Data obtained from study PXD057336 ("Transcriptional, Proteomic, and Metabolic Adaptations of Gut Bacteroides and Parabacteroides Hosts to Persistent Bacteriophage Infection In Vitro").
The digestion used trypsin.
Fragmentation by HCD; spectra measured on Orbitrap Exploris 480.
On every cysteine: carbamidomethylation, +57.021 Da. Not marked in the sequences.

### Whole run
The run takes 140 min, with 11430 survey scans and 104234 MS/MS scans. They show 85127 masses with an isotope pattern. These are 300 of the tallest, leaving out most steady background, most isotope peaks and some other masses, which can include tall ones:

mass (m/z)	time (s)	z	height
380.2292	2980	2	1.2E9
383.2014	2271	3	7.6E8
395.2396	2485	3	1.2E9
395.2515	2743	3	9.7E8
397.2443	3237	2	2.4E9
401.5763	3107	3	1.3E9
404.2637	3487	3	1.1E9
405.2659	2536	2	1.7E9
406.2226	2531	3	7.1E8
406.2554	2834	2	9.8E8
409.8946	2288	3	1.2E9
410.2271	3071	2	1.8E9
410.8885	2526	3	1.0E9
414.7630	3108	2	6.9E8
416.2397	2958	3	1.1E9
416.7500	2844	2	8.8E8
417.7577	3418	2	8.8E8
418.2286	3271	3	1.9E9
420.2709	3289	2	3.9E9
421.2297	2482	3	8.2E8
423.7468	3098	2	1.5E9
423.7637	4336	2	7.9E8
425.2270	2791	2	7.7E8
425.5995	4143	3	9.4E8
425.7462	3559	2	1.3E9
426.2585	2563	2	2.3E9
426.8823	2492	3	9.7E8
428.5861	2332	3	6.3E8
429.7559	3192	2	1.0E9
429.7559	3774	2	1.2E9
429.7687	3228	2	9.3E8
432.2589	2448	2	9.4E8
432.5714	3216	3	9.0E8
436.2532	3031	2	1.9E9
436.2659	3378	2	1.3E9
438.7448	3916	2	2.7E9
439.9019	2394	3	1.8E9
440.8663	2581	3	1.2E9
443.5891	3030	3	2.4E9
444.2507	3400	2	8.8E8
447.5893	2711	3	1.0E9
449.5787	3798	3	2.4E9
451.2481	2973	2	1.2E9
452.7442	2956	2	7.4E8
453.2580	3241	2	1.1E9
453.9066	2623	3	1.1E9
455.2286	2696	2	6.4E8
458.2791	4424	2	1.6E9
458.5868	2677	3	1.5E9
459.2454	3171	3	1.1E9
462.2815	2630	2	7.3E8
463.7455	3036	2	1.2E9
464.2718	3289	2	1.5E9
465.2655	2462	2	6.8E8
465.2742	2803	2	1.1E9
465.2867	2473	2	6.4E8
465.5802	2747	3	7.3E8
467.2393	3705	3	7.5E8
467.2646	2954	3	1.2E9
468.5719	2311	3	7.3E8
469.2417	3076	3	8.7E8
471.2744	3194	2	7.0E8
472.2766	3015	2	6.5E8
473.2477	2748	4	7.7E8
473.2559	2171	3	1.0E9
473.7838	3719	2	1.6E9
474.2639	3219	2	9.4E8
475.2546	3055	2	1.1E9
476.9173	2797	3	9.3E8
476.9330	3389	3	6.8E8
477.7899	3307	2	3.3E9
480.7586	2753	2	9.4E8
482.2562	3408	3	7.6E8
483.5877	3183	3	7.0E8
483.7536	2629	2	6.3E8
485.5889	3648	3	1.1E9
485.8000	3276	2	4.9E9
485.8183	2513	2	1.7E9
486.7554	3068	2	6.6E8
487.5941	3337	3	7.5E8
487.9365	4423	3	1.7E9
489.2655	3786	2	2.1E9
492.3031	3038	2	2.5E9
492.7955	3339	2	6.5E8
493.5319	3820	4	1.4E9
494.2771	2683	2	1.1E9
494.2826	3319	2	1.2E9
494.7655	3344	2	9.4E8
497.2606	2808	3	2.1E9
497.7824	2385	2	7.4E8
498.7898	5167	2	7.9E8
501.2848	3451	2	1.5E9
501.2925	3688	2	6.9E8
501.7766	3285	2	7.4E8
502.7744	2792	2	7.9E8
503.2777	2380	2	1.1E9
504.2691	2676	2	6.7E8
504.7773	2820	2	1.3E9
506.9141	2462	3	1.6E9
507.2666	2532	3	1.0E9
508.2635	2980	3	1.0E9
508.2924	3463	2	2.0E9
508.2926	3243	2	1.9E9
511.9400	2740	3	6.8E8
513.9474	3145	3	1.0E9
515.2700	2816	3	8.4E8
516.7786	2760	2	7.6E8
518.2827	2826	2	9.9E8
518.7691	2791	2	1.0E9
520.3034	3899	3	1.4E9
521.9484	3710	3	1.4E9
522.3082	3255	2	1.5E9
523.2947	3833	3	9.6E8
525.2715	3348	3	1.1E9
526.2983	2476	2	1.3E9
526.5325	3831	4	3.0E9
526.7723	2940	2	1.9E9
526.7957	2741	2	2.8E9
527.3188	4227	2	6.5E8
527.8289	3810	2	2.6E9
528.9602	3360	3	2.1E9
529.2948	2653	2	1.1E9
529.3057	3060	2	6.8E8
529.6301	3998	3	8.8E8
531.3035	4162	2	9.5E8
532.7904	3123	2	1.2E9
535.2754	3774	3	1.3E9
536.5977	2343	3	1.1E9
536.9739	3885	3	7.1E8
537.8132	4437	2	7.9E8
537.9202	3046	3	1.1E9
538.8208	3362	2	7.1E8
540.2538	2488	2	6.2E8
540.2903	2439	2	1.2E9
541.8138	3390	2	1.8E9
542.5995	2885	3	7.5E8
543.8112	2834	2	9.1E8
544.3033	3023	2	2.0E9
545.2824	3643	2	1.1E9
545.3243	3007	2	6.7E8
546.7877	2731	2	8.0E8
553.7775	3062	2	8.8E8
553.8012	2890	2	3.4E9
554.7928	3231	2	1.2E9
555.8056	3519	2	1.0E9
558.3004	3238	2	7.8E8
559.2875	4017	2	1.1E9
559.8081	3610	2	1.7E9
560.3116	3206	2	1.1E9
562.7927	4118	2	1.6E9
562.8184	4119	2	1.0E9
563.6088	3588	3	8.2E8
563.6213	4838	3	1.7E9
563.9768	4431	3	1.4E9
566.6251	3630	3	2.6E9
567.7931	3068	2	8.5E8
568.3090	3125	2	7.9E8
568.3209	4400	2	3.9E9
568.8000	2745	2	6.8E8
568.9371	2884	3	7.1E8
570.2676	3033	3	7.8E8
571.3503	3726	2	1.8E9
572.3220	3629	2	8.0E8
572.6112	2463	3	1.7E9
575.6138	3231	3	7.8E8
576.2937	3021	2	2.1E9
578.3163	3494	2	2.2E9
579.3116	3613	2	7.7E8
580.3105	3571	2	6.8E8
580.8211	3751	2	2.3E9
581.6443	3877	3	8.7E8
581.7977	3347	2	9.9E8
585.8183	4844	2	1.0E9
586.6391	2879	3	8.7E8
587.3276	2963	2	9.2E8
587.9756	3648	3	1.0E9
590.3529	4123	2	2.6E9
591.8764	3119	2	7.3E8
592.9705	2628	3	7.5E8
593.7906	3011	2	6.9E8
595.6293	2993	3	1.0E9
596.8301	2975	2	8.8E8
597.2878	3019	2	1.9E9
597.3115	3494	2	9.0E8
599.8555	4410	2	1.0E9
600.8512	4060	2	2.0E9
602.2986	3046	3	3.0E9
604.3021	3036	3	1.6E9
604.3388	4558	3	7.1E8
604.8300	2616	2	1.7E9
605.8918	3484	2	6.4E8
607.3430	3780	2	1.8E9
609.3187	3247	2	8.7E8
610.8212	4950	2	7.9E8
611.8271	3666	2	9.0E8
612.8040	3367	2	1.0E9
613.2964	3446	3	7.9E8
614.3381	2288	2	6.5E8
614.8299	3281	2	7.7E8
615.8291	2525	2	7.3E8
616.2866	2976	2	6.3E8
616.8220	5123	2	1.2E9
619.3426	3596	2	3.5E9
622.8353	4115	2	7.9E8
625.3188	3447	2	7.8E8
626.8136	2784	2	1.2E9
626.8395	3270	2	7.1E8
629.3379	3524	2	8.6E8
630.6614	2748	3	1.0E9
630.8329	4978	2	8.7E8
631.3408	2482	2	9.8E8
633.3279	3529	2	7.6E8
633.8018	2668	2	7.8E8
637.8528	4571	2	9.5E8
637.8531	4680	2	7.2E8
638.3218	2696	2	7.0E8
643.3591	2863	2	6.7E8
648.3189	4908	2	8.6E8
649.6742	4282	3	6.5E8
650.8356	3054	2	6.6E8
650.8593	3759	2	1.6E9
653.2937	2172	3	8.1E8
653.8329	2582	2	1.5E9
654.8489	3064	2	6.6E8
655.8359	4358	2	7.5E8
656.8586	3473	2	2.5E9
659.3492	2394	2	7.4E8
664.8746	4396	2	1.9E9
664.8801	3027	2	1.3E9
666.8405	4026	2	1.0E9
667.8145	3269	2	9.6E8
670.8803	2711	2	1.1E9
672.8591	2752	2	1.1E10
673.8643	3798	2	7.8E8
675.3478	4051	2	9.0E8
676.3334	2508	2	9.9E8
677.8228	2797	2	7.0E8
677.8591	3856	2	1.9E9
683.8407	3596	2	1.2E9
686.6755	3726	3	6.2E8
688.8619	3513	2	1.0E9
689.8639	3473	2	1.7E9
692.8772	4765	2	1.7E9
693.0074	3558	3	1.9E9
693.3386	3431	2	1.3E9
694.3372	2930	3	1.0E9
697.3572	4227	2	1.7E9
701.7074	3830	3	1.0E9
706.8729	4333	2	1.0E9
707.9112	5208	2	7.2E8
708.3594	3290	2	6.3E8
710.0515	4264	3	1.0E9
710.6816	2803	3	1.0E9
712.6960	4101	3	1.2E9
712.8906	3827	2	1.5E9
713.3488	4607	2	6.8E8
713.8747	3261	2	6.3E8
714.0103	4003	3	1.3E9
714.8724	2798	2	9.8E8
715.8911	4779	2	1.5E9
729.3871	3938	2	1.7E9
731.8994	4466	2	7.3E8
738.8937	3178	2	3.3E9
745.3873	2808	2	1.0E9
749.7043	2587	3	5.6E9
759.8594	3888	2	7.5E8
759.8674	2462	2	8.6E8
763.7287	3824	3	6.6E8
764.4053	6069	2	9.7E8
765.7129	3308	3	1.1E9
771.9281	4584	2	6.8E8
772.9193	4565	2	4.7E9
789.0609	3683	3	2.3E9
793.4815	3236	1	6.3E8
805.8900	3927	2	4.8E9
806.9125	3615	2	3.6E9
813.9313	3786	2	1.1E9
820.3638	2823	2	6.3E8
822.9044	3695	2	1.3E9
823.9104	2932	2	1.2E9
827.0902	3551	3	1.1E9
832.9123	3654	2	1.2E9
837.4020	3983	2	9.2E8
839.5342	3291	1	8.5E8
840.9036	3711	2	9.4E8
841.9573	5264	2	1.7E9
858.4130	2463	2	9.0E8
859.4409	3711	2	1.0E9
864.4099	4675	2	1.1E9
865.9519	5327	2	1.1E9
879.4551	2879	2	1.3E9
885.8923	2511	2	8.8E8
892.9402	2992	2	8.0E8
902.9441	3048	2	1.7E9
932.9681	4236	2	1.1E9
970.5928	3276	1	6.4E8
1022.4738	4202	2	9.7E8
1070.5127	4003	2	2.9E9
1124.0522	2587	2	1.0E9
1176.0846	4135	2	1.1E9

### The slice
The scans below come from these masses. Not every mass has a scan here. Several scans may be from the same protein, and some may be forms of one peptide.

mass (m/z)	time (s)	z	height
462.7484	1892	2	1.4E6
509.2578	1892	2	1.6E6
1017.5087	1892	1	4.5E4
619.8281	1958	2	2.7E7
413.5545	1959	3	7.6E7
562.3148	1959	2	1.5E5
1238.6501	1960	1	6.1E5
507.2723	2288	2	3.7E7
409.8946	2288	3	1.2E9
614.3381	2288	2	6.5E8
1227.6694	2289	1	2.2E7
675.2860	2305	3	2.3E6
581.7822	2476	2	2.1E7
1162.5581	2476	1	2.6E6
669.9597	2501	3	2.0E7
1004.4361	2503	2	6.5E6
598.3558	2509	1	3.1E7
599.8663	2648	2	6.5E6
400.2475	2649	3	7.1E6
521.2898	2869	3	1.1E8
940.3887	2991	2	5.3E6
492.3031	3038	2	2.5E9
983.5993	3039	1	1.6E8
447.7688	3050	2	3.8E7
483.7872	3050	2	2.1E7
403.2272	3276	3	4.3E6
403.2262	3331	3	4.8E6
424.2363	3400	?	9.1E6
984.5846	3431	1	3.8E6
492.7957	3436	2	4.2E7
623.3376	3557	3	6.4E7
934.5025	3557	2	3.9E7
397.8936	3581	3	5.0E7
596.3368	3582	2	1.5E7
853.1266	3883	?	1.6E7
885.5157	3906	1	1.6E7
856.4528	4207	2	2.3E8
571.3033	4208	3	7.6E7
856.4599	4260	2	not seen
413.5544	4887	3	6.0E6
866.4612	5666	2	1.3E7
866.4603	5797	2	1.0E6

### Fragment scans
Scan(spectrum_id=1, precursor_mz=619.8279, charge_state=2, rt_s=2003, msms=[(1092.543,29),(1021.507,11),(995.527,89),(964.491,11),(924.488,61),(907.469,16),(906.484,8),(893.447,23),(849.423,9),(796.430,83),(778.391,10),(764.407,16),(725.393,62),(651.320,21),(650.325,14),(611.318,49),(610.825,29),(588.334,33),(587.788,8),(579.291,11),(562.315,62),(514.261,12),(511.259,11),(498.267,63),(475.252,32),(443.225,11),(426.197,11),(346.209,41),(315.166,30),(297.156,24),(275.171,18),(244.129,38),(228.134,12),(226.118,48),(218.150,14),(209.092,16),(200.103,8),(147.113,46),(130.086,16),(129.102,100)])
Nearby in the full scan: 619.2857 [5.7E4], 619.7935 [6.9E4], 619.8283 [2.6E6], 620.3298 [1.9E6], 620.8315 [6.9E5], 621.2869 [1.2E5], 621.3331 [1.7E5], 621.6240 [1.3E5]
Peak identities: 129.10 is y1-H2O, 995.53 is y10, 796.43 is y8, 498.27 is y10^2, 562.32 is y11^2, 725.39 is y7, 924.49 is y9, 611.32 is parent-NH3^2, 226.12 is b2-H2O, 147.11 is y1, 346.21 is y4, 244.13 is b2, 588.33 is y6, 475.25 is y5, 315.17 is b3, 610.83 is parent-H2O^2, 1092.54 is b11, 297.16 is b3-H2O, 893.45 is b8, 651.32 is b6, 275.17 is y3, 907.47 is y9-NH3, 130.09 is y1-NH3, 764.41 is b7, 218.15 is y2, 514.26 is b5, 1021.51 is b10, 443.23 is b4, 964.49 is b9, 426.20 is b4-NH3, 511.26 is b10^2, 200.10 is internal AQ, 906.48 is y9-H2O
Suggested sequence: DKAQAHIEAGAK (confidence 99%)

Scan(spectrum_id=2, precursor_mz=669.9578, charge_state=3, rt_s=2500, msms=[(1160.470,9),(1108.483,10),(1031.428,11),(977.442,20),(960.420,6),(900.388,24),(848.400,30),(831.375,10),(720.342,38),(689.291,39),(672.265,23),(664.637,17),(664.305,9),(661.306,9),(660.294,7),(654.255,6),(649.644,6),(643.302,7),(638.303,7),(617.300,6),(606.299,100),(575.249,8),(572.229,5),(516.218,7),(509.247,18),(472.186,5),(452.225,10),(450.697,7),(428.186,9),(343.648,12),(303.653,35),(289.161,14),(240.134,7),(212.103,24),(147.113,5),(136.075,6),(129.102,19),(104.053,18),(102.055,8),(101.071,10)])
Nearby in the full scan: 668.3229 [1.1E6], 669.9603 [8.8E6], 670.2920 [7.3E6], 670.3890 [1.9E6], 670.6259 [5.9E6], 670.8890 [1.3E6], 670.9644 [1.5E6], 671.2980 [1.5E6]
Peak identities: 606.30 is y6, 689.29 is b6, 720.34 is y7, 303.65 is y6^2, 848.40 is y8, 900.39 is b8, 212.10 is internal NP, 672.27 is b6-NH3, 977.44 is y9, 104.05 is imm(M), 509.25 is y5, 289.16 is y3, 1031.43 is b9, 101.07 is imm(Q), 831.38 is y8-NH3, 1108.48 is y10, 452.23 is y4, 1160.47 is b10, 102.06 is imm(E), 575.25 is b5, 240.13 is b2-H2O, 516.22 is b9^2, 660.29 is y12^2, 450.70 is b8^2, 136.08 is imm(Y), 960.42 is y9-NH3, 472.19 is internal PNME, 572.23 is b10-NH3^2
Suggested sequence: KEMDANPNMEQNPGYGGR (confidence 99%)

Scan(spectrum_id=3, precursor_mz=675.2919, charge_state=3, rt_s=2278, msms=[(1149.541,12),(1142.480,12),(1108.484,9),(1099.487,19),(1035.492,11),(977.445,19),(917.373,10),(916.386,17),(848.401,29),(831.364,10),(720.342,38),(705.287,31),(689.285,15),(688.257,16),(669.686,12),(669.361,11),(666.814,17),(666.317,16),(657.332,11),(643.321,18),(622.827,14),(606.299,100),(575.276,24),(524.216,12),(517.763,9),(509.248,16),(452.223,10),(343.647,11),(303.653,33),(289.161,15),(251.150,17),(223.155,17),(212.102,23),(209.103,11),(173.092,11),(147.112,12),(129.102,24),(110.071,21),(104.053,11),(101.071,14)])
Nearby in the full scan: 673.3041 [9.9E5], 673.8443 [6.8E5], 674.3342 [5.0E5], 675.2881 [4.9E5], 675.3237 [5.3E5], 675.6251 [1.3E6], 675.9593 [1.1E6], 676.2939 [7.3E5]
Compared with scan 2, this peptide measures about 16.00 Da heavier. Shared peaks include scan 2's y4, y5, y6, y6^2, y7, y8, y9 and y10. Moved by the same mass, divided by the ion's charge: scan 2's b6 to 705.29, b8 to 916.39, b9^2 to 524.22.
Peak identities: 606.30 is y6, 720.34 is y7, 303.65 is y6^2, 705.29 is b6, 848.40 is y8, 212.10 is internal NP, 977.45 is y9, 916.39 is b8, 688.26 is b6-NH3, 509.25 is y5, 289.16 is y3, 101.07 is imm(Q), 524.22 is b9^2, 104.05 is imm(M), 452.22 is y4, 1108.48 is y10
Suggested sequence: KEM[+15.9949]DANPNMEQNPGYGGR (confidence 99%)

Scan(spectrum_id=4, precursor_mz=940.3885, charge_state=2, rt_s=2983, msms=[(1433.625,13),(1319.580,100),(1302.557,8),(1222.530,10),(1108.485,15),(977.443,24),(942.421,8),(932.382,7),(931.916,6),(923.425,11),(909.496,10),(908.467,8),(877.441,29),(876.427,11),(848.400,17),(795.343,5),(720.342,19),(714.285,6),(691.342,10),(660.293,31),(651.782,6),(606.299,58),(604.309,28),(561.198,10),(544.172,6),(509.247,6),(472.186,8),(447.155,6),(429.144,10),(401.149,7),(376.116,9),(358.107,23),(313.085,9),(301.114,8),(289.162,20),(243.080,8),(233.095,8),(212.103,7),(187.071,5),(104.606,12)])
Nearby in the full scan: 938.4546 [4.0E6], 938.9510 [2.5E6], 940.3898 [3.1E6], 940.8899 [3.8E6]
Compared with scan 2, this peptide measures about 128.09 Da lighter. The peaks in common include that scan's y3, y5, y6, y7, y8, y9, y10 and y12^2. Moved by the same mass: that scan's b5 to 447.16 (b4 here), b6 to 561.20 (b5 here).
Peak identities: 1319.58 is y12, 606.30 is y6, 660.29 is y12^2, 977.44 is y9, 358.11 is b3-H2O, 289.16 is y3, 720.34 is y7, 848.40 is y8, 1108.49 is y10, 1433.63 is y13, 561.20 is b5, 1222.53 is y11, 429.14 is b4-H2O, 376.12 is b3, 243.08 is b2-H2O, 1302.56 is y12-NH3, 233.10 is a2, 472.19 is internal PNME, 301.11 is internal DAN, 212.10 is internal NP, 447.16 is b4, 544.17 is b5-NH3, 714.29 is internal PNMEQN, 509.25 is y5, 651.78 is y12-NH3^2, 187.07 is internal DA
Suggested sequence: EMDANPNMEQNPGYGGR (confidence 99%)

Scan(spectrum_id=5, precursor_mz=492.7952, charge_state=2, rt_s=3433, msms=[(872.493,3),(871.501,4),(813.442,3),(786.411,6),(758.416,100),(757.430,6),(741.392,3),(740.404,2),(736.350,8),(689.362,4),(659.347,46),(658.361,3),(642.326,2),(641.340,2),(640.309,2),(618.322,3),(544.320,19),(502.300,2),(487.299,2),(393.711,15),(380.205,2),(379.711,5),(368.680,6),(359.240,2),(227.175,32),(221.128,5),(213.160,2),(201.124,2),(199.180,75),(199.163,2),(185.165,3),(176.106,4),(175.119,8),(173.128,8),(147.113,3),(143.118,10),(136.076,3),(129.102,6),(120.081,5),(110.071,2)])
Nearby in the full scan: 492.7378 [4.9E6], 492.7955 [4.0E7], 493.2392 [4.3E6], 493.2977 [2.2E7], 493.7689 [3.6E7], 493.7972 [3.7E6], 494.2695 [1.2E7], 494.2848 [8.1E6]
Peak identities: 758.42 is y7, 199.18 is a2, 659.35 is y6, 227.18 is b2, 544.32 is y5, 175.12 is y1, 379.71 is y7^2, 871.50 is y8, 185.17 is internal IV-CO, 741.39 is y7-NH3, 642.33 is y6-NH3, 359.24 is y3, 487.30 is y4, 213.16 is internal IV
Suggested sequence: LIVN[+0.9840]GQAIR (confidence 99%)

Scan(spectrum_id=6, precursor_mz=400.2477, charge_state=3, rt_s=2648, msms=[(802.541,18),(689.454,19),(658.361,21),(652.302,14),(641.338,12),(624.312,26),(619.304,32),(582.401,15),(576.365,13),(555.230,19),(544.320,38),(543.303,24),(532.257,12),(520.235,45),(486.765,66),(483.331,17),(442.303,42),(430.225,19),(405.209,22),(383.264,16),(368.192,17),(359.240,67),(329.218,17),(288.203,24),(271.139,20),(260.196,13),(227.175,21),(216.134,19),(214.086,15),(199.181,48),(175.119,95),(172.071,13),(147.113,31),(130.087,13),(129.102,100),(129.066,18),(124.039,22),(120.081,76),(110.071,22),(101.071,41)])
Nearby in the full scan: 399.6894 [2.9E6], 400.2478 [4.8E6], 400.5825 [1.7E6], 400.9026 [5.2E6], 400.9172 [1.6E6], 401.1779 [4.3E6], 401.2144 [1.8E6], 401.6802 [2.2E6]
Compared with scan 5, the neutral mass is about 214.15 Da heavier. The peaks in common include that scan's y1, y3 and y5.
Peak identities: 175.12 is y1, 359.24 is y3, 442.30 is b4, 101.07 is imm(Q), 544.32 is y5, 288.20 is y2, 658.36 is y6, 271.14 is internal VNG, 216.13 is b2, 329.22 is b3, 641.34 is y6-NH3
Suggested sequence: SKLIVNGQAIR (confidence 99%)

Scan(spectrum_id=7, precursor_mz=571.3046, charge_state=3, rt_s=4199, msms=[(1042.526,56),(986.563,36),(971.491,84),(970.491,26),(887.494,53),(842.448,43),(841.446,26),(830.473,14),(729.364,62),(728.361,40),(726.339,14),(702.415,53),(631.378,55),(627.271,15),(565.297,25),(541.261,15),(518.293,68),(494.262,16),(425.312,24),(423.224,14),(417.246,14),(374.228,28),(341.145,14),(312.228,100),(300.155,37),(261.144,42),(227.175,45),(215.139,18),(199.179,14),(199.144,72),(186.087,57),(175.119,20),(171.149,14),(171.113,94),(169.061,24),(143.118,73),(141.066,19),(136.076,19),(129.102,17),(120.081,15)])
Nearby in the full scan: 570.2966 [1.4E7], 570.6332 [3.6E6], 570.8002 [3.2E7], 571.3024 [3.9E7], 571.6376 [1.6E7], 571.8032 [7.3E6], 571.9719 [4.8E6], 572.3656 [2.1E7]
Peak identities: 518.29 is y4, 186.09 is b2, 631.38 is y5, 887.49 is y8, 702.42 is y6, 986.56 is y9, 565.30 is parent-H2O^3, 169.06 is b2-NH3, 175.12 is y1, 627.27 is b6, 541.26 is internal PENTV, 830.47 is y7, 726.34 is b7, 417.25 is y3, 341.15 is internal NPE
Suggested sequence: ANPENTVVGQAITLER (confidence 99%)
Probably mixed in: VAELYAAFEK [z=2] - 171.11 is b2, 300.16 is b3, 423.22 is y3, 494.26 is y4, 728.36 is y6, 841.45 is y7, 970.49 is y8

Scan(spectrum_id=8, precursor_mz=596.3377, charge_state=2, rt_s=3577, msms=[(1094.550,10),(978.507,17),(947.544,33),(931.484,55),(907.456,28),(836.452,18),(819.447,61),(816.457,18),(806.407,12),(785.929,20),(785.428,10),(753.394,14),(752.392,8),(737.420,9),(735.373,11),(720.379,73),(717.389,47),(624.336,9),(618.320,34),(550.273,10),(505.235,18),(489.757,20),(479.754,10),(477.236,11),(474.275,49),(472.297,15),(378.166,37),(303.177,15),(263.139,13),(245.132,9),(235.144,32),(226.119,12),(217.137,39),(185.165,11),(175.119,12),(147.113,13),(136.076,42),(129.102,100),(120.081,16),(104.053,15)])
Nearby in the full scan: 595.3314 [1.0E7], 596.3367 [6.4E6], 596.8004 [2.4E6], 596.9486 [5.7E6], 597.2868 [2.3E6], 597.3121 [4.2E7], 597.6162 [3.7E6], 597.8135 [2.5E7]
Peak identities: 720.38 is y7, 819.45 is y8, 474.28 is y9^2, 217.14 is a2, 947.54 is y9, 120.08 is imm(F), 104.05 is imm(M), 472.30 is b4, 175.12 is y1, 550.27 is y5, 245.13 is b2
Suggested sequence: MIKVGINGFGR (confidence 99%)
Probably mixed in: VYDVVISDGAR [z=2] - 263.14 is b2, 303.18 is y3, 378.17 is b3, 477.24 is b4, 505.24 is y5, 618.32 is y6, 717.39 is y7, 816.46 is y8, 931.48 is y9, 1094.55 is y10

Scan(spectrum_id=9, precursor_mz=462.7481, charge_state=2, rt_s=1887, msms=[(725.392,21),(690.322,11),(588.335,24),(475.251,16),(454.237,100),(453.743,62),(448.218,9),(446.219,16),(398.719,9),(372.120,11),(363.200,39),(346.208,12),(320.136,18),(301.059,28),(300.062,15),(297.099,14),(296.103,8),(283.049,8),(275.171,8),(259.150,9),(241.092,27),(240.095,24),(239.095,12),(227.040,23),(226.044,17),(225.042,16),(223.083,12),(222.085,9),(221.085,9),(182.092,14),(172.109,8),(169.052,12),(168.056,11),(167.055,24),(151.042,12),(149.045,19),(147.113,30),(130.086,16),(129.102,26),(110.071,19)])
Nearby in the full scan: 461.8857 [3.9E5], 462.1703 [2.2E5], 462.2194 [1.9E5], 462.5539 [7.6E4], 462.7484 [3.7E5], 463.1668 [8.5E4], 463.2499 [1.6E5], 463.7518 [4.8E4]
Compared with scan 1, the neutral mass is about 314.16 Da lighter. The peaks in common include scan 1's y1, y3, y4, y5, y6 and y7.
Peak identities: 454.24 is parent-NH3^2, 453.74 is parent-H2O^2, 363.20 is y7^2, 147.11 is y1, 129.10 is y1-H2O, 588.34 is y6, 725.39 is y7, 110.07 is imm(H), 320.14 is b3-NH3, 130.09 is y1-NH3, 475.25 is y5, 182.09 is b2-H2O, 346.21 is y4, 690.32 is b7-NH3, 398.72 is y8^2, 172.11 is a2, 275.17 is y3
Suggested sequence: QAHIEAGAK (confidence 99%)

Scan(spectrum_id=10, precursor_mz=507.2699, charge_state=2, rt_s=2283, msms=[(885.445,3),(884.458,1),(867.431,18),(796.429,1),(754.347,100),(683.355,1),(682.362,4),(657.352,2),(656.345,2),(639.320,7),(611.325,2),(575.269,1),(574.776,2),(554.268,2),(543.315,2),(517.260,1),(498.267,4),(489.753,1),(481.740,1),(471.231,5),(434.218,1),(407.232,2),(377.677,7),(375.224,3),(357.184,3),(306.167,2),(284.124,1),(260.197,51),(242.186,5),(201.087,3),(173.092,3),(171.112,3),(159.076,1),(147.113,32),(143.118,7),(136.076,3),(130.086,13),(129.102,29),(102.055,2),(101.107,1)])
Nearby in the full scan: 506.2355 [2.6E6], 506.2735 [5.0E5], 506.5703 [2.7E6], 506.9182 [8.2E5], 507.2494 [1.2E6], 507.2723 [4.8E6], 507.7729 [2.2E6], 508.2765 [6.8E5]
Peak identities: 754.35 is b7, 260.20 is y2, 147.11 is y1, 129.10 is y1-H2O, 867.43 is b8, 130.09 is y1-NH3, 377.68 is b7^2, 639.32 is b6, 242.19 is y2-H2O, 471.23 is b4, 498.27 is parent-H2O^2, 173.09 is a2, 375.22 is y3, 201.09 is b2, 357.18 is b3, 407.23 is y7^2, 543.32 is y5, 657.35 is y6, 611.33 is a6, 102.06 is imm(E), 101.11 is imm(K), 284.12 is internal PAD, 796.43 is y7-NH3, 434.22 is b8^2
Suggested sequence: AERNPADLK (confidence 99%)

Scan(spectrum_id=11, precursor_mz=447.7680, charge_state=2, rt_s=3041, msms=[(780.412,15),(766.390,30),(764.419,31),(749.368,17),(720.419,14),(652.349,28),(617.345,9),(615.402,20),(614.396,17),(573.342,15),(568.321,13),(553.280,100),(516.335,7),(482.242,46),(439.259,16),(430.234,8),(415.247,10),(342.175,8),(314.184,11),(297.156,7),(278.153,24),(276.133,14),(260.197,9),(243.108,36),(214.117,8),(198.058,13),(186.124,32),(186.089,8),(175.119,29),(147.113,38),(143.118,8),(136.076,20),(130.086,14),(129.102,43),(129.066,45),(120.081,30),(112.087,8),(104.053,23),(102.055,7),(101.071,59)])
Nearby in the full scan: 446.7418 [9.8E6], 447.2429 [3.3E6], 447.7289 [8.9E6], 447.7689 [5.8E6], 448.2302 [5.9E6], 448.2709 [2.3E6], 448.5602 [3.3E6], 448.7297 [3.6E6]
Peak identities: 764.42 is y6-NH3, 120.08 is imm(F), 175.12 is y1, 439.26 is parent-NH3^2, 573.34 is b5, 720.42 is b6, 568.32 is y4, 143.12 is a2, 112.09 is imm(R-NH3)
Suggested sequence: IGRFVFR (confidence 95%)
Probably mixed in: GANVAGFMK [z=2] - 129.07 is b2, 147.11 is y1, 243.11 is b3, 278.15 is y2, 342.18 is b4, 482.24 is y4, 553.28 is y5, 652.35 is y6, 766.39 is y7

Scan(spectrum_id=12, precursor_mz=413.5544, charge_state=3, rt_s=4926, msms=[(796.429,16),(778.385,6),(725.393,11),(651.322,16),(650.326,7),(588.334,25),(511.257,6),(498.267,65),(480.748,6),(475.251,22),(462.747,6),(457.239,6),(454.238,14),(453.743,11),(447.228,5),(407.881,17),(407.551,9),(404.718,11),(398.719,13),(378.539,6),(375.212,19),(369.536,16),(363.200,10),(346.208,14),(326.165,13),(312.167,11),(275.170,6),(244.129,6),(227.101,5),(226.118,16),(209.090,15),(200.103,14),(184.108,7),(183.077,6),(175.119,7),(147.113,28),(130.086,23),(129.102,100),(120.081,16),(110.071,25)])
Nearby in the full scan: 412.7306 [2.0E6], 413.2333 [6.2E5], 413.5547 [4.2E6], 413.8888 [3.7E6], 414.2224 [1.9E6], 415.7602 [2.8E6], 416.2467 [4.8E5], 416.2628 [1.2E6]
The same neutral mass as scan 1, in a different charge state, but 49 min later. The peaks in common include scan 1's y1, y3, y4, y5, y6, y7, y8 and y10^2.
Peak identities: 129.10 is y1-H2O, 498.27 is y10^2, 147.11 is y1, 110.07 is imm(H), 588.33 is y6, 130.09 is y1-NH3, 475.25 is y5, 375.21 is y11^3, 407.88 is parent-NH3^3, 796.43 is y8, 226.12 is b2-H2O, 651.32 is b6, 200.10 is internal AQ, 454.24 is y9-NH3^2, 346.21 is y4, 326.17 is b6^2, 398.72 is y8^2, 453.74 is y9-H2O^2, 725.39 is y7, 363.20 is y7^2, 407.55 is parent-H2O^3, 244.13 is b2, 511.26 is b10^2, 275.17 is y3, 462.75 is y9^2, 457.24 is y5-H2O, 227.10 is b2-NH3, 447.23 is b8^2
Suggested sequence: DKAQAHIEAGAK (confidence 99%)

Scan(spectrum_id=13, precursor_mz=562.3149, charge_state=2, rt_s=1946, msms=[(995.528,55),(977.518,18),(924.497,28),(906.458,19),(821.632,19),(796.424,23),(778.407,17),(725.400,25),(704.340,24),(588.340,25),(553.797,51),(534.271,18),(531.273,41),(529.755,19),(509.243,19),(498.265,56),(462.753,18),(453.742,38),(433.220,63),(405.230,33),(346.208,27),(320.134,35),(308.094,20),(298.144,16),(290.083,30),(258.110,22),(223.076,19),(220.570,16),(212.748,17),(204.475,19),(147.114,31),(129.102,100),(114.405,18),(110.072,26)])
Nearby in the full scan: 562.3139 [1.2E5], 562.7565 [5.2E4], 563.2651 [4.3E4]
Against scan 1, this peptide measures about 115.03 Da lighter. The two peak together, so the shorter may have broken off the longer in the ion source. Recurring here: scan 1's y1, y4, y6, y7, y8, y9, y10 and y10^2. Moved by the same mass, divided by the ion's charge: scan 1's b8 to 778.41 (b7 here), b10^2 to 453.74 (b9^2 here), b11 to 977.52 (b10 here).
Peak identities: 129.10 is y1-H2O, 498.27 is y10^2, 995.53 is y10, 553.80 is parent-NH3^2, 453.74 is b9^2, 147.11 is y1, 924.50 is y9, 346.21 is y4, 110.07 is imm(H), 588.34 is y6, 725.40 is y7, 796.42 is y8, 258.11 is internal EAG, 977.52 is b10, 462.75 is y9^2, 778.41 is b7
Suggested sequence: KAQAHIEAGAK (confidence 99%)

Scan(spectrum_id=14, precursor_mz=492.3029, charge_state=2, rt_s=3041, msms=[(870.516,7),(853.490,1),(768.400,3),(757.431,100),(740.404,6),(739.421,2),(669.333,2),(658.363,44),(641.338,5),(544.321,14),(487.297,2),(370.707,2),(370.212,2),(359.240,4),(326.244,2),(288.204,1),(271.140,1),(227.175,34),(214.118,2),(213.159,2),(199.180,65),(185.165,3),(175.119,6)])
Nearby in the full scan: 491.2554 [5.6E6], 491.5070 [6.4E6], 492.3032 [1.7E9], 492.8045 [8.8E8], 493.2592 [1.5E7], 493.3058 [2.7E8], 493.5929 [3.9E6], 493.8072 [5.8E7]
Against scan 5, this peptide measures about 0.98 Da lighter. Recurring here: scan 5's b2, y1, y3, y4 and y5. Moved by the same mass: that scan's y6 to 658.36, y7 to 757.43, y8 to 870.52.
Peak identities: 757.43 is y7, 199.18 is a2, 658.36 is y6, 227.18 is b2, 544.32 is y5, 870.52 is y8, 740.40 is y7-NH3, 175.12 is y1, 641.34 is y6-NH3, 359.24 is y3, 185.17 is internal IV-CO, 214.12 is internal VN, 487.30 is y4, 213.16 is internal IV, 326.24 is b3, 370.71 is y7-NH3^2, 288.20 is y2, 853.49 is y8-NH3, 271.14 is internal VNG
Suggested sequence: LIVNGQAIR (confidence 99%)

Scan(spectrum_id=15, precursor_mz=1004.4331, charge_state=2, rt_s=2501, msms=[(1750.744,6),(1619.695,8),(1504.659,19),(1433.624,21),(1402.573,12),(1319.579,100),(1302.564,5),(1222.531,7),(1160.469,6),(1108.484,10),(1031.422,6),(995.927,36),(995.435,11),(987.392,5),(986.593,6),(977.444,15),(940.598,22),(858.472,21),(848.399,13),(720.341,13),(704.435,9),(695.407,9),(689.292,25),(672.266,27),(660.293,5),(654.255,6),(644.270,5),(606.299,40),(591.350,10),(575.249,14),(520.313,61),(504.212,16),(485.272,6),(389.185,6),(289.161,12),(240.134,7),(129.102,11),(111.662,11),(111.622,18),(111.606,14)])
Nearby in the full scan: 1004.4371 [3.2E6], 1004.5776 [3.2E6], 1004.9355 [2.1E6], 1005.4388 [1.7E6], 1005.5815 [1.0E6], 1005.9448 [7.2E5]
The same neutral mass as scan 2, at another charge and at about the same time. Shared peaks include that scan's b10, y3, y6, y7, y8, y9, y10 and y12^2.
Peak identities: 1319.58 is y12, 606.30 is y6, 995.93 is parent-NH3^2, 672.27 is b6-NH3, 689.29 is b6, 1433.62 is y13, 1504.66 is y14, 504.21 is b4, 977.44 is y9, 575.25 is b5, 848.40 is y8, 720.34 is y7, 1402.57 is b12, 289.16 is y3, 995.44 is parent-H2O^2, 1108.48 is y10, 1619.70 is y15, 1222.53 is y11, 240.13 is b2-H2O, 389.19 is b3, 1160.47 is b10, 1031.42 is b9, 1302.56 is y12-NH3, 660.29 is y12^2
Suggested sequence: KEMDANPNMEQNPGYGGR (confidence 99%)

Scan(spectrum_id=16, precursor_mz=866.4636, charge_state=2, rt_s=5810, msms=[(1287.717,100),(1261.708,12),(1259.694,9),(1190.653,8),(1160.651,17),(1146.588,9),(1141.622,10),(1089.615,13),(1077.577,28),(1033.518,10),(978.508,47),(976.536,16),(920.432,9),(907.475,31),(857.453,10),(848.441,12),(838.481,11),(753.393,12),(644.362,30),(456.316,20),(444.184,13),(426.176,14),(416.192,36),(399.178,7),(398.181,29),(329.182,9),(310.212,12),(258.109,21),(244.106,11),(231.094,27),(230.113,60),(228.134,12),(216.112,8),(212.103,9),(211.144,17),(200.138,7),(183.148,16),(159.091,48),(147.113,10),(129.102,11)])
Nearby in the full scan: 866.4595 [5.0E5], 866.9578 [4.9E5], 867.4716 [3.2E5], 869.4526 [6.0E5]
Peak identities: 456.32 is y4, 1160.65 is y10, 976.54 is y8, 1089.62 is y9, 1261.71 is y11, 129.10 is y1-H2O, 857.45 is parent-H2O^2, 147.11 is y1
Suggested sequence: LGDNATAIEYLDPIVK (confidence 90%)

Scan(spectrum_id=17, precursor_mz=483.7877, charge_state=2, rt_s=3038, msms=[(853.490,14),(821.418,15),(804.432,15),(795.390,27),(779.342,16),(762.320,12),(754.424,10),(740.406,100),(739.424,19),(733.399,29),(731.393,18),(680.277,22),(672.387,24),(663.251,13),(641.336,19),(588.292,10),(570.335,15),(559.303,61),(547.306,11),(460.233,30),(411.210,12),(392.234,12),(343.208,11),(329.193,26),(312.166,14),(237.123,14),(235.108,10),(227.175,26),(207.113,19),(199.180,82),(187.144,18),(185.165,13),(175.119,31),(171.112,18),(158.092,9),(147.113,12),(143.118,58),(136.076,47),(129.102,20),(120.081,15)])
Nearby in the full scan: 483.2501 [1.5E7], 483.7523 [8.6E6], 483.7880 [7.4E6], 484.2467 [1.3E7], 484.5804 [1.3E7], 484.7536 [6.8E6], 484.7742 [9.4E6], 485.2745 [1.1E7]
Peak identities: 740.41 is y7, 199.18 is a2, 175.12 is y1, 227.18 is b2, 641.34 is y6, 853.49 is y8, 158.09 is y1-NH3
Suggested sequence: LIVN[-17.0265]GQAIR (confidence 40%) / LIVNGQ[-17.0265]AIR (confidence 25%)

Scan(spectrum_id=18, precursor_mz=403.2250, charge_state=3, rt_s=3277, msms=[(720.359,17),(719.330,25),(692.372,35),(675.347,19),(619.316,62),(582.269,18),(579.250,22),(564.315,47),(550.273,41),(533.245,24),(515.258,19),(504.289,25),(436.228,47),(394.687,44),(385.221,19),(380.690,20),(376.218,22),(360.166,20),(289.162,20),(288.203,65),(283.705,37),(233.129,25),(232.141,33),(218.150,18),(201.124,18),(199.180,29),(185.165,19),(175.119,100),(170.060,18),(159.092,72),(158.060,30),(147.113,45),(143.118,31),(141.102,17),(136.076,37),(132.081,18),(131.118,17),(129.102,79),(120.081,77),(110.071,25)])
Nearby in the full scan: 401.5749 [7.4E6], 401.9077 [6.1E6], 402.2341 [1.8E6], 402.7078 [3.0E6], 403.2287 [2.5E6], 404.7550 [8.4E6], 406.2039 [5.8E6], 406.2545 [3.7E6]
Peak identities: 175.12 is y1, 120.08 is imm(F), 436.23 is y4, 550.27 is y5, 232.14 is y2, 233.13 is a2, 533.25 is y5-NH3
Suggested sequence: M[+15.9949]IKVGINGFGR (confidence 90%)

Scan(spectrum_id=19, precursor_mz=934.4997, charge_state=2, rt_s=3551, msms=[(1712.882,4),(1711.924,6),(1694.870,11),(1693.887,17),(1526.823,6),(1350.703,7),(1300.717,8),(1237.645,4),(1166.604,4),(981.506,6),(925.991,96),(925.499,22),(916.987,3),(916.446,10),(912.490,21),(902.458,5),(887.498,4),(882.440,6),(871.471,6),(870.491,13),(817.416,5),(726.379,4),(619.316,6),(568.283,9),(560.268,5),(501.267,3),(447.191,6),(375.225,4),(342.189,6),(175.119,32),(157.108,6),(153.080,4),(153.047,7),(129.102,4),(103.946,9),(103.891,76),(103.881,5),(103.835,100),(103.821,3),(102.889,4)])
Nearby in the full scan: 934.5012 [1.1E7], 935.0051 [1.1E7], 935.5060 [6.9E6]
Against scan 7, the neutral mass is about 156.09 Da heavier. The peaks in common include that scan's y1 and y8. Moved by the same mass: that scan's b2 to 342.19 (b3 here), b7 to 882.44 (b8 here).
Peak identities: 925.99 is parent-NH3^2, 175.12 is y1, 925.50 is parent-H2O^2, 1693.89 is b16, 1694.87 is y16-NH3, 568.28 is b5, 1300.72 is y12, 1350.70 is b13, 619.32 is b12^2, 981.51 is b9, 1526.82 is y14, 1711.92 is y16, 342.19 is b3, 157.11 is y1-H2O, 882.44 is b8, 1237.65 is b12, 726.38 is b14^2, 1166.60 is b11, 887.50 is y8, 501.27 is y4-NH3
Suggested sequence: RANPENTVVGQAITLER (confidence 99%)

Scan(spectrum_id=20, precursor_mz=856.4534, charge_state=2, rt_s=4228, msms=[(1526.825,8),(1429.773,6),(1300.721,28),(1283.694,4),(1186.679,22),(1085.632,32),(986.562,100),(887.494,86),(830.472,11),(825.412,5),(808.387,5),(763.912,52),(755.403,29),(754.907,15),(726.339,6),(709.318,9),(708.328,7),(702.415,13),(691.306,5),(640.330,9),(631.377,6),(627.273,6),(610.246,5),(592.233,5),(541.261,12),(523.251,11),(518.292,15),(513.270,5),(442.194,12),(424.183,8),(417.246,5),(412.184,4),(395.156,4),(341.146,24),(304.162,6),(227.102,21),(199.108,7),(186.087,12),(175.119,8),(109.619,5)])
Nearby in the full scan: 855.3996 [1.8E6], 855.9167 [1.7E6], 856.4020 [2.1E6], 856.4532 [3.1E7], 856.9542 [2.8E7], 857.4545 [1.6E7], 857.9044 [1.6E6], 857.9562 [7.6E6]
Same neutral mass as scan 7, at another charge and at about the same time. The peaks in common include scan 7's y1, y3, y4, y5, y6, y7, y8 and y9.
Peak identities: 986.56 is y9, 887.49 is y8, 763.91 is y14^2, 1085.63 is y10, 755.40 is y14-NH3^2, 1300.72 is y12, 341.15 is internal NPE, 1186.68 is y11, 227.10 is internal PE, 518.29 is y4, 754.91 is y14-H2O^2, 702.42 is y6, 541.26 is internal PENTV, 442.19 is internal PENT, 186.09 is b2, 830.47 is y7, 709.32 is b7-NH3, 640.33 is internal PENTVV, 1526.83 is y14, 175.12 is y1, 708.33 is b7-H2O, 199.11 is internal PE-CO, 627.27 is b6, 726.34 is b7, 304.16 is y2, 631.38 is y5, 1429.77 is y13, 610.25 is b6-NH3, 825.41 is b8, 808.39 is b8-NH3, 417.25 is y3, 395.16 is b4-NH3, 412.18 is b4, 1283.69 is y12-NH3
Suggested sequence: ANPENTVVGQAITLER (confidence 99%)

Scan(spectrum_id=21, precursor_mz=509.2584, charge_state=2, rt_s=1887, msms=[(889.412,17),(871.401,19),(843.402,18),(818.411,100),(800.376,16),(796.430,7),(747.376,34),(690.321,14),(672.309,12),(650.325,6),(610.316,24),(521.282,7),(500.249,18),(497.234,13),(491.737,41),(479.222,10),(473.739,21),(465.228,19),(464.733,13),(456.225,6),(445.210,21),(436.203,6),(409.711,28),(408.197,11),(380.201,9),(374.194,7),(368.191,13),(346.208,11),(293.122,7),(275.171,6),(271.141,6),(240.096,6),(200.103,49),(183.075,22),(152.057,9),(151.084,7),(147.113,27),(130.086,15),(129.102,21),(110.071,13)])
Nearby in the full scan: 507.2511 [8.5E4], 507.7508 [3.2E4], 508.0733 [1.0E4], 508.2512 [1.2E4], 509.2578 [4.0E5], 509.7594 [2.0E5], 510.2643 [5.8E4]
Compared with scan 9, the neutral mass is about 93.02 Da heavier. The two peak together, so the shorter may have broken off the longer in the ion source. The peaks in common include that scan's y1, y3 and y4. Moved by the same mass, divided by the ion's charge: scan 9's y7 to 818.41 (y8 here), y7^2 to 409.71 (y8^2 here).
Peak identities: 818.41 is y8, 200.10 is b2, 747.38 is y7, 409.71 is y8^2, 147.11 is y1, 610.32 is y6, 183.08 is b2-NH3, 129.10 is y1-H2O, 473.74 is y9^2, 871.40 is b9, 465.23 is y9-NH3^2, 500.25 is parent-H2O^2, 843.40 is a9, 130.09 is y1-NH3, 110.07 is imm(H), 464.73 is y9-H2O^2, 497.23 is y5, 672.31 is b6, 346.21 is y4, 408.20 is b4, 479.22 is y5-H2O, 380.20 is a4, 374.19 is y7^2, 521.28 is b5, 436.20 is b9^2, 275.17 is y3, 271.14 is b3
Suggested sequence: AQAHIEAGAK, carrying a sodium ion in place of a proton (+21.982 Da) at an undetermined site (confidence 90%)

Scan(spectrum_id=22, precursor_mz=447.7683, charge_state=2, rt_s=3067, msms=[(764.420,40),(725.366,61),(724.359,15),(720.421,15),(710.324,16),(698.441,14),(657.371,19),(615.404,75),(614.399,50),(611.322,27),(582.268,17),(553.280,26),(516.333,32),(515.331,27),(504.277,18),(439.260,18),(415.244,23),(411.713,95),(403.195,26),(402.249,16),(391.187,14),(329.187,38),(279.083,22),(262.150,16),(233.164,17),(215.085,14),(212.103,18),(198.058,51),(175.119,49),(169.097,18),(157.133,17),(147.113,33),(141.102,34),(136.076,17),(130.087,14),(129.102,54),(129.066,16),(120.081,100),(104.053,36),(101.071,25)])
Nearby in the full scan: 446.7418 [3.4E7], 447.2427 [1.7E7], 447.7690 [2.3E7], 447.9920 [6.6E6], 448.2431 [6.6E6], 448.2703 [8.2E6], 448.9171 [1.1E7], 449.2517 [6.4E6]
Peak identities: 120.08 is imm(F), 175.12 is y1, 764.42 is y6-NH3, 439.26 is parent-NH3^2, 720.42 is b6
Suggested sequence: IGRFVFR (confidence 60%)

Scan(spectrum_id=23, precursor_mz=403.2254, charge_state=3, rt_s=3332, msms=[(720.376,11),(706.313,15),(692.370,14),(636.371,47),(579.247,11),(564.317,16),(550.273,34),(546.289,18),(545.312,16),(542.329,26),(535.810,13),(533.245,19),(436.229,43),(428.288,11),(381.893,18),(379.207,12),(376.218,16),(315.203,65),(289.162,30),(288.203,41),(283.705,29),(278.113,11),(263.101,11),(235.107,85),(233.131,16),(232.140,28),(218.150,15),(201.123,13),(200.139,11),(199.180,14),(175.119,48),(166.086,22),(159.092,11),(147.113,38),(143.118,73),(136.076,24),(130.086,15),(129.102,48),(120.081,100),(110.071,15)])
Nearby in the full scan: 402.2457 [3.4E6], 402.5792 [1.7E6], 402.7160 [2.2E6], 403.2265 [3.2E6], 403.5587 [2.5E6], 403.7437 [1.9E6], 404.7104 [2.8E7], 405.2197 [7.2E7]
Same precursor as scan 18. Recurring here: that scan's y1, y2, y4 and y5.
Peak identities: 120.08 is imm(F), 175.12 is y1, 436.23 is y4, 550.27 is y5, 232.14 is y2, 533.25 is y5-NH3, 381.89 is parent-CH4SO^3, 233.13 is a2, 545.31 is b5, 379.21 is y3, 720.38 is y7
Suggested sequence: M[+15.9949]IKVGINGFGR (confidence 99%)

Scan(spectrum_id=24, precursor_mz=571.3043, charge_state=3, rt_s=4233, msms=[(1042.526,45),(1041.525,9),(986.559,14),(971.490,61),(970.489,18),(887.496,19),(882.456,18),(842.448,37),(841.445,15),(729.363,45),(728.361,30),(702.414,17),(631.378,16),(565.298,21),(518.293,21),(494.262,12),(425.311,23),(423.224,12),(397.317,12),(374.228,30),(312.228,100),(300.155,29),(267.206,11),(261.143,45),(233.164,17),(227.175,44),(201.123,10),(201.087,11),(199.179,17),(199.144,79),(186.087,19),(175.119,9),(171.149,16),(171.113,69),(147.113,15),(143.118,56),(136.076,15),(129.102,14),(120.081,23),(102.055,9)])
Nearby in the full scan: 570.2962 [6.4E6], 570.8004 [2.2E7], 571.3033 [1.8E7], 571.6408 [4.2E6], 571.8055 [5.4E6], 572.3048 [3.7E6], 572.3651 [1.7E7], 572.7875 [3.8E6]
The same precursor as scan 7. The peaks in common include that scan's b2, y1, y4, y5, y6, y8 and y9.
Peak identities: 518.29 is y4, 565.30 is parent-H2O^3, 887.50 is y8, 186.09 is b2, 702.41 is y6, 631.38 is y5, 986.56 is y9, 175.12 is y1, 102.06 is imm(E)
Suggested sequence: ANPENTVVGQAITLER (confidence 90%)
Probably mixed in: VAELYAAFEK [z=2] - 147.11 is y1, 171.11 is b2, 300.16 is b3, 423.22 is y3, 494.26 is y4, 728.36 is y6, 841.45 is y7, 970.49 is y8, 1041.53 is y9

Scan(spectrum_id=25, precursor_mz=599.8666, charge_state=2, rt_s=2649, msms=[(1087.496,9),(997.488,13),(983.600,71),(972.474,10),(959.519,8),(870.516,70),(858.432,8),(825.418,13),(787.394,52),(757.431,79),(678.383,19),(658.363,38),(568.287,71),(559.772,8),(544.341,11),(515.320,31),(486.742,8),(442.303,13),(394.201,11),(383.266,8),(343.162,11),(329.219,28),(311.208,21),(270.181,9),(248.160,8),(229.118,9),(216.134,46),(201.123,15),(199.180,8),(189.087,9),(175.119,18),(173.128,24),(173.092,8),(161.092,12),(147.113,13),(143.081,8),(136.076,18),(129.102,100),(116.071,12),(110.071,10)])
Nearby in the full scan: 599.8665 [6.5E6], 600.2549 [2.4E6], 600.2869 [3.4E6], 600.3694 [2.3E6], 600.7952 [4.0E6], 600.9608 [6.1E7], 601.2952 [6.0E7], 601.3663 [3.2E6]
Same neutral mass as scan 6, in a different charge state and at about the same time. Recurring here: scan 6's b2, b3, b4, y1 and y6.
Peak identities: 757.43 is y7, 983.60 is y9, 870.52 is y8, 216.13 is b2, 658.36 is y6, 329.22 is b3, 311.21 is b3-H2O, 175.12 is y1, 442.30 is b4
Suggested sequence: SKLIVNGQAIR (confidence 99%)

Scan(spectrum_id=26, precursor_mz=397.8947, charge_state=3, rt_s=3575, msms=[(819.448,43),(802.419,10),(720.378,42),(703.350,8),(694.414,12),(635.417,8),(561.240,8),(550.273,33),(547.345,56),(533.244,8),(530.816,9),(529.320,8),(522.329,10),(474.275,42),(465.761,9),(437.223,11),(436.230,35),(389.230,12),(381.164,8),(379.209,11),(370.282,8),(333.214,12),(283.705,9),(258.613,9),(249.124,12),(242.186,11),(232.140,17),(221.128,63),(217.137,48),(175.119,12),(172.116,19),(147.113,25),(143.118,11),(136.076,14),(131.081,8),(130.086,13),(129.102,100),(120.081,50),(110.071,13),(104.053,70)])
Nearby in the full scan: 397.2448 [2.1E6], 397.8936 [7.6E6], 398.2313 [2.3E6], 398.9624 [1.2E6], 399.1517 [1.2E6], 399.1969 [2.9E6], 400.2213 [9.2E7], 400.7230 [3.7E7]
Same neutral mass as scan 8, at another charge and at about the same time. The peaks in common include that scan's y1, y5, y7, y8 and y9^2.
Peak identities: 104.05 is imm(M), 120.08 is imm(F), 217.14 is a2, 819.45 is y8, 474.28 is y9^2, 720.38 is y7, 436.23 is y4, 550.27 is y5, 232.14 is y2, 175.12 is y1, 242.19 is internal IK, 379.21 is y3, 802.42 is y8-NH3, 530.82 is y10^2, 465.76 is y9-NH3^2, 533.24 is y5-NH3, 703.35 is y7-NH3, 529.32 is b5
Suggested sequence: MIKVGINGFGR (confidence 99%)

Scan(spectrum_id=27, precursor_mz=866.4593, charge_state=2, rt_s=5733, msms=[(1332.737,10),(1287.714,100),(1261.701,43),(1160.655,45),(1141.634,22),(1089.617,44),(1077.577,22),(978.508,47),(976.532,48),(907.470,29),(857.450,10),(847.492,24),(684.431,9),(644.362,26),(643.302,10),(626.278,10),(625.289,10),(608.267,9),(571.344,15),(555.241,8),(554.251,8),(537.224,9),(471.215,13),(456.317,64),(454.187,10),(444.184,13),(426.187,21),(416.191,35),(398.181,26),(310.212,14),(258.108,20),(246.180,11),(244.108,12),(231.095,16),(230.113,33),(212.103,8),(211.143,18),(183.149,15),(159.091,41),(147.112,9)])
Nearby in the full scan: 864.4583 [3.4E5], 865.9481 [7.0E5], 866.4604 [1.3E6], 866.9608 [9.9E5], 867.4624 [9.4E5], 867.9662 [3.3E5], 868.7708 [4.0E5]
The same precursor as scan 16. Recurring here: scan 16's y1, y4, y8, y9, y10 and y11.
Peak identities: 456.32 is y4, 976.53 is y8, 1160.66 is y10, 1089.62 is y9, 1261.70 is y11, 847.49 is y7, 211.14 is internal PI, 183.15 is internal PI-CO, 571.34 is y5, 310.21 is internal PIV, 471.22 is b5, 246.18 is y2, 857.45 is parent-H2O^2, 643.30 is b7, 626.28 is b7-NH3, 454.19 is b5-NH3, 1332.74 is y12, 625.29 is b7-H2O, 147.11 is y1, 684.43 is y6, 555.24 is b6-NH3, 554.25 is b6-H2O
Suggested sequence: LGDNATAIEYLDPIVK (confidence 99%)

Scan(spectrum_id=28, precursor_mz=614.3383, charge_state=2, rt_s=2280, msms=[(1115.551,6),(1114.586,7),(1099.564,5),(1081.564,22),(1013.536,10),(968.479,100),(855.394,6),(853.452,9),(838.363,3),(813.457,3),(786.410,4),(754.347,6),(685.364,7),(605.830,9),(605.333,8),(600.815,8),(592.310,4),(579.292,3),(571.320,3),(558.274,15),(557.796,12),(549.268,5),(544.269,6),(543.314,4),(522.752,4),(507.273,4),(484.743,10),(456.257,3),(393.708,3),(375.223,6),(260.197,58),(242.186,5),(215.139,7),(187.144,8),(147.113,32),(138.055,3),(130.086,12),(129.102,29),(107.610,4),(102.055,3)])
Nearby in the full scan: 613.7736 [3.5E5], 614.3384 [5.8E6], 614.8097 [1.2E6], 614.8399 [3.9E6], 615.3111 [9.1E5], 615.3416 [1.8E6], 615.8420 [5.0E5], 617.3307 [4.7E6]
Against scan 10, this peptide measures about 214.14 Da heavier. The two peak together, so the shorter may have broken off the longer in the ion source. Recurring here: scan 10's y1, y2, y3 and y5. Moved by the same mass, divided by the ion's charge: scan 10's b3 to 571.32 (b5 here), b4 to 685.36 (b6 here), b6 to 853.45 (b8 here), b7 to 968.48 (b9 here), b7^2 to 484.74 (b9^2 here).
Peak identities: 968.48 is b9, 260.20 is y2, 147.11 is y1, 129.10 is y1-H2O, 1081.56 is b10, 557.80 is y10^2, 130.09 is y1-NH3, 484.74 is b9^2, 1013.54 is y9, 853.45 is b8, 605.83 is parent-NH3^2, 187.14 is a2, 605.33 is parent-H2O^2, 215.14 is b2, 685.36 is b6, 1114.59 is y10, 375.22 is y3, 242.19 is y2-H2O, 543.31 is y5, 507.27 is y9^2, 102.06 is imm(E), 813.46 is y7, 571.32 is b5
Suggested sequence: ITAERNPADLK (confidence 99%)

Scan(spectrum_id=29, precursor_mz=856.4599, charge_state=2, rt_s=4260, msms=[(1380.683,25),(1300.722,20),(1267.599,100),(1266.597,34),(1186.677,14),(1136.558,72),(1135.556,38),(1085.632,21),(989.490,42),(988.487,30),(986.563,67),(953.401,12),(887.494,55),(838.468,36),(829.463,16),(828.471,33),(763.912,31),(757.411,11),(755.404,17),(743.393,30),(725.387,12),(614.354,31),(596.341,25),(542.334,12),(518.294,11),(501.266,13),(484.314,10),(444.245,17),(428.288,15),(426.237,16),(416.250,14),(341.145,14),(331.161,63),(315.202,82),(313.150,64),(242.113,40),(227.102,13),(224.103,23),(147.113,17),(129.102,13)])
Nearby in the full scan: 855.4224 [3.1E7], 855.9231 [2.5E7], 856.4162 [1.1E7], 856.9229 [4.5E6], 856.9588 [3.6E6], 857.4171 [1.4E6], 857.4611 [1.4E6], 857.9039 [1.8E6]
The same precursor as scan 20. The peaks in common include scan 20's y4, y8, y9, y10, y11, y12 and y14^2.
Peak identities: 986.56 is y9, 887.49 is y8, 763.91 is y14^2, 614.35 is y5-NH3, 1085.63 is y10, 1300.72 is y12, 755.40 is y14-NH3^2, 1186.68 is y11, 341.15 is internal NPE, 501.27 is y4-NH3, 518.29 is y4
Suggested sequence: ANPENTVVGQAITLER (confidence 90%)
Probably mixed in: GTTAIMFCNTANLPAK [z=2] - 147.11 is y1, 315.20 is y3, 331.16 is b4, 428.29 is y4, 444.25 is b5, 988.49 is y9, 1135.56 is y10, 1266.60 is y11

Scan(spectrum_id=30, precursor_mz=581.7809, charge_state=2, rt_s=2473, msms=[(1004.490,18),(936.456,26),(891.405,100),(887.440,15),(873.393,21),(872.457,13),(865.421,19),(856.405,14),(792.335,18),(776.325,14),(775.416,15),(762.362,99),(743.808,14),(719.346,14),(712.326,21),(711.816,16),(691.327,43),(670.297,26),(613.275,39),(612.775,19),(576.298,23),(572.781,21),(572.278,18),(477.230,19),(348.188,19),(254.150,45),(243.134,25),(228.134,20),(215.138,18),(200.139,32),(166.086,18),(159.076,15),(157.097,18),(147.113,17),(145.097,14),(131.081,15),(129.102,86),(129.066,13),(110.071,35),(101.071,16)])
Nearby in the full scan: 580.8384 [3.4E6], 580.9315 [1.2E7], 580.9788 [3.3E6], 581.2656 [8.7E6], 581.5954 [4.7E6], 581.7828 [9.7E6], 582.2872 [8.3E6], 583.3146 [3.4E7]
Peak identities: 891.41 is y8, 762.36 is y7, 129.10 is y1-H2O, 254.15 is b3-H2O, 691.33 is y6, 243.13 is internal IE, 576.30 is y5, 572.78 is parent-H2O^2, 873.39 is y8-H2O, 477.23 is y4, 348.19 is y3, 1004.49 is y9, 215.14 is internal TI, 147.11 is y1, 159.08 is b2, 131.08 is a2
Suggested sequence: GTIEADVENSK (confidence 99%)

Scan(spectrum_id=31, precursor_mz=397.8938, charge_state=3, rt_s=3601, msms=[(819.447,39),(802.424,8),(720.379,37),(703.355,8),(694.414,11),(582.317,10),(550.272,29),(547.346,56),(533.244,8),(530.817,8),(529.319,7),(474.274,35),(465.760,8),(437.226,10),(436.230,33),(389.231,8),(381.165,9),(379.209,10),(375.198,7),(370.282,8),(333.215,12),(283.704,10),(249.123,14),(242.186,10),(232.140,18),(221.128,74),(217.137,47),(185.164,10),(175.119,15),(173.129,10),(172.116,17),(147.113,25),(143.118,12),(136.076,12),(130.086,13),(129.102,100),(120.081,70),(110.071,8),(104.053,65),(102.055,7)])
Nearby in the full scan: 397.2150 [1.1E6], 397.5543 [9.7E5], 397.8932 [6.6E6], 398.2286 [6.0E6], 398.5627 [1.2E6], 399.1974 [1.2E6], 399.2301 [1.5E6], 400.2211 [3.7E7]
The same neutral mass as scan 8, in a different charge state and at about the same time. Recurring here: that scan's y1, y5, y7, y8 and y9^2.
Peak identities: 120.08 is imm(F), 104.05 is imm(M), 217.14 is a2, 819.45 is y8, 720.38 is y7, 474.27 is y9^2, 436.23 is y4, 550.27 is y5, 232.14 is y2, 175.12 is y1, 242.19 is internal IK, 379.21 is y3, 465.76 is y9-NH3^2, 802.42 is y8-NH3, 530.82 is y10^2, 533.24 is y5-NH3, 703.36 is y7-NH3, 529.32 is b5
Suggested sequence: MIKVGINGFGR (confidence 99%)

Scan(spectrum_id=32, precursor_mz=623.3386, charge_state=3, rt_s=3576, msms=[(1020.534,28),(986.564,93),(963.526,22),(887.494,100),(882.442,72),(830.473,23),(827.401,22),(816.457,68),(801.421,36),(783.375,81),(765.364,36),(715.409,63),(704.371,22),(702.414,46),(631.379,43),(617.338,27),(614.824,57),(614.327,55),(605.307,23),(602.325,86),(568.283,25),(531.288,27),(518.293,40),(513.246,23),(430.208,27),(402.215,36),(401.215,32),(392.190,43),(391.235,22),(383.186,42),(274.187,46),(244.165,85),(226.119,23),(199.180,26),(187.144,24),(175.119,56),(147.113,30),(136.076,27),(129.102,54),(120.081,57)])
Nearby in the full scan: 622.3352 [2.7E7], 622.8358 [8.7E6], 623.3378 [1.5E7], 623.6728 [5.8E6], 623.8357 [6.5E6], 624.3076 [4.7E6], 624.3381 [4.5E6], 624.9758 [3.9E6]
The same neutral mass as scan 19, at another charge and at about the same time. The peaks in common include scan 19's b5, b8, y1 and y8.
Peak identities: 887.49 is y8, 986.56 is y9, 783.38 is b7, 882.44 is b8, 175.12 is y1, 702.41 is y6, 631.38 is y5, 392.19 is b7^2, 383.19 is b7-H2O^2, 518.29 is y4, 765.36 is b7-H2O, 617.34 is parent-H2O^3, 568.28 is b5, 830.47 is y7
Suggested sequence: RANPENTVVGQAITLER (confidence 99%)

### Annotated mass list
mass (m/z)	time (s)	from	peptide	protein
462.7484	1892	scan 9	QAHIEAGAK	gap
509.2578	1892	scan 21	AQAHIEAGAK plus a sodium ion in place of a proton (+21.982 Da), site not determined	gap
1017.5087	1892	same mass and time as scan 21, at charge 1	AQAHIEAGAK and a sodium ion in place of a proton (+21.982 Da), position not fixed by the fragments	gap
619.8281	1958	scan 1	DKAQAHIEAGAK	gap
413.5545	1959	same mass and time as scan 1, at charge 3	DKAQAHIEAGAK	gap
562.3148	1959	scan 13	KAQAHIEAGAK	gap
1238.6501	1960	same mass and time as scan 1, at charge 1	DKAQAHIEAGAK	gap
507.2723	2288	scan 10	AERNPADLK	gap
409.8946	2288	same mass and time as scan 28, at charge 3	ITAERNPADLK	gap
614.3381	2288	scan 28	ITAERNPADLK	gap
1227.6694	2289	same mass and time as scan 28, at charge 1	ITAERNPADLK	gap
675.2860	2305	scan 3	KEM[+15.9949]DANPNMEQNPGYGGR	RagB/SusD family nutrient uptake outer membrane protein (A0AAQ0RR61)
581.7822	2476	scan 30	GTIEADVENSK	gap
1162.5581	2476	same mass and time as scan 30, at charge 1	GTIEADVENSK	gap
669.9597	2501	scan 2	KEMDANPNMEQNPGYGGR	RagB/SusD family nutrient uptake outer membrane protein (A0AAQ0RR61)
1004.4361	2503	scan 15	KEMDANPNMEQNPGYGGR	RagB/SusD family nutrient uptake outer membrane protein (A0AAQ0RR61)
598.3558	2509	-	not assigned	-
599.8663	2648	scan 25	SKLIVNGQAIR	gap
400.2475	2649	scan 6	SKLIVNGQAIR	gap
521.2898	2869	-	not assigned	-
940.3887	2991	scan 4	EMDANPNMEQNPGYGGR	RagB/SusD family nutrient uptake outer membrane protein (A0AAQ0RR61)
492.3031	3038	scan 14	LIVNGQAIR	gap
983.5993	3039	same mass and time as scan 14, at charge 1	LIVNGQAIR	gap
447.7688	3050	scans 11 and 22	IGRFVFR	gap
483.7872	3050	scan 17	LIVN[-17.0265]GQAIR (only a guess)	gap, if the peptide is right
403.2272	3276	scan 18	M[+15.9949]IKVGINGFGR	gap
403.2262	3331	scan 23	M[+15.9949]IKVGINGFGR	gap
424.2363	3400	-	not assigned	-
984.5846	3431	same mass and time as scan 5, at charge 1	LIVN[+0.9840]GQAIR	gap
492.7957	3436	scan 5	LIVN[+0.9840]GQAIR	gap
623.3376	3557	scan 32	RANPENTVVGQAITLER	RagB/SusD family nutrient uptake outer membrane protein (A0AAQ0RR61)
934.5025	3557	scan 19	RANPENTVVGQAITLER	RagB/SusD family nutrient uptake outer membrane protein (A0AAQ0RR61)
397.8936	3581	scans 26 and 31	MIKVGINGFGR	gap
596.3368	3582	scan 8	MIKVGINGFGR	gap
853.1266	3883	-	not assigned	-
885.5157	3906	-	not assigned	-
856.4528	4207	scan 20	ANPENTVVGQAITLER	RagB/SusD family nutrient uptake outer membrane protein (A0AAQ0RR61)
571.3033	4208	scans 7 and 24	ANPENTVVGQAITLER	RagB/SusD family nutrient uptake outer membrane protein (A0AAQ0RR61)
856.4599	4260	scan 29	ANPENTVVGQAITLER	RagB/SusD family nutrient uptake outer membrane protein (A0AAQ0RR61)
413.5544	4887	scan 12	DKAQAHIEAGAK	gap
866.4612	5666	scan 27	LGDNATAIEYLDPIVK	RagB/SusD family nutrient uptake outer membrane protein (A0AAQ0RR61)
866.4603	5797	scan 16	LGDNATAIEYLDPIVK	RagB/SusD family nutrient uptake outer membrane protein (A0AAQ0RR61)

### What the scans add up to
- Scans 1, 5, 6, 8, 9, 10, 11, 12, 13, 14, 18, 21, 23, 25, 26, 28, 30 and 31: 11 peptides of Glyceraldehyde-3-phosphate dehydrogenase (gap, A0A415N8F4, Bacteroides intestinalis). These scans cover residues 1-18, 55-85 and 105-116 of its 336 residues. Scans 17 and 22 may belong here too.
- Scans 2, 3, 4, 7, 15, 16, 19, 20, 24, 27, 29 and 32: 5 peptides of RagB/SusD family nutrient uptake outer membrane protein (DWX27_19525, A0AAQ0RR61, Bacteroides intestinalis). These scans cover residues 372-404 and 466-483 of its 483 residues.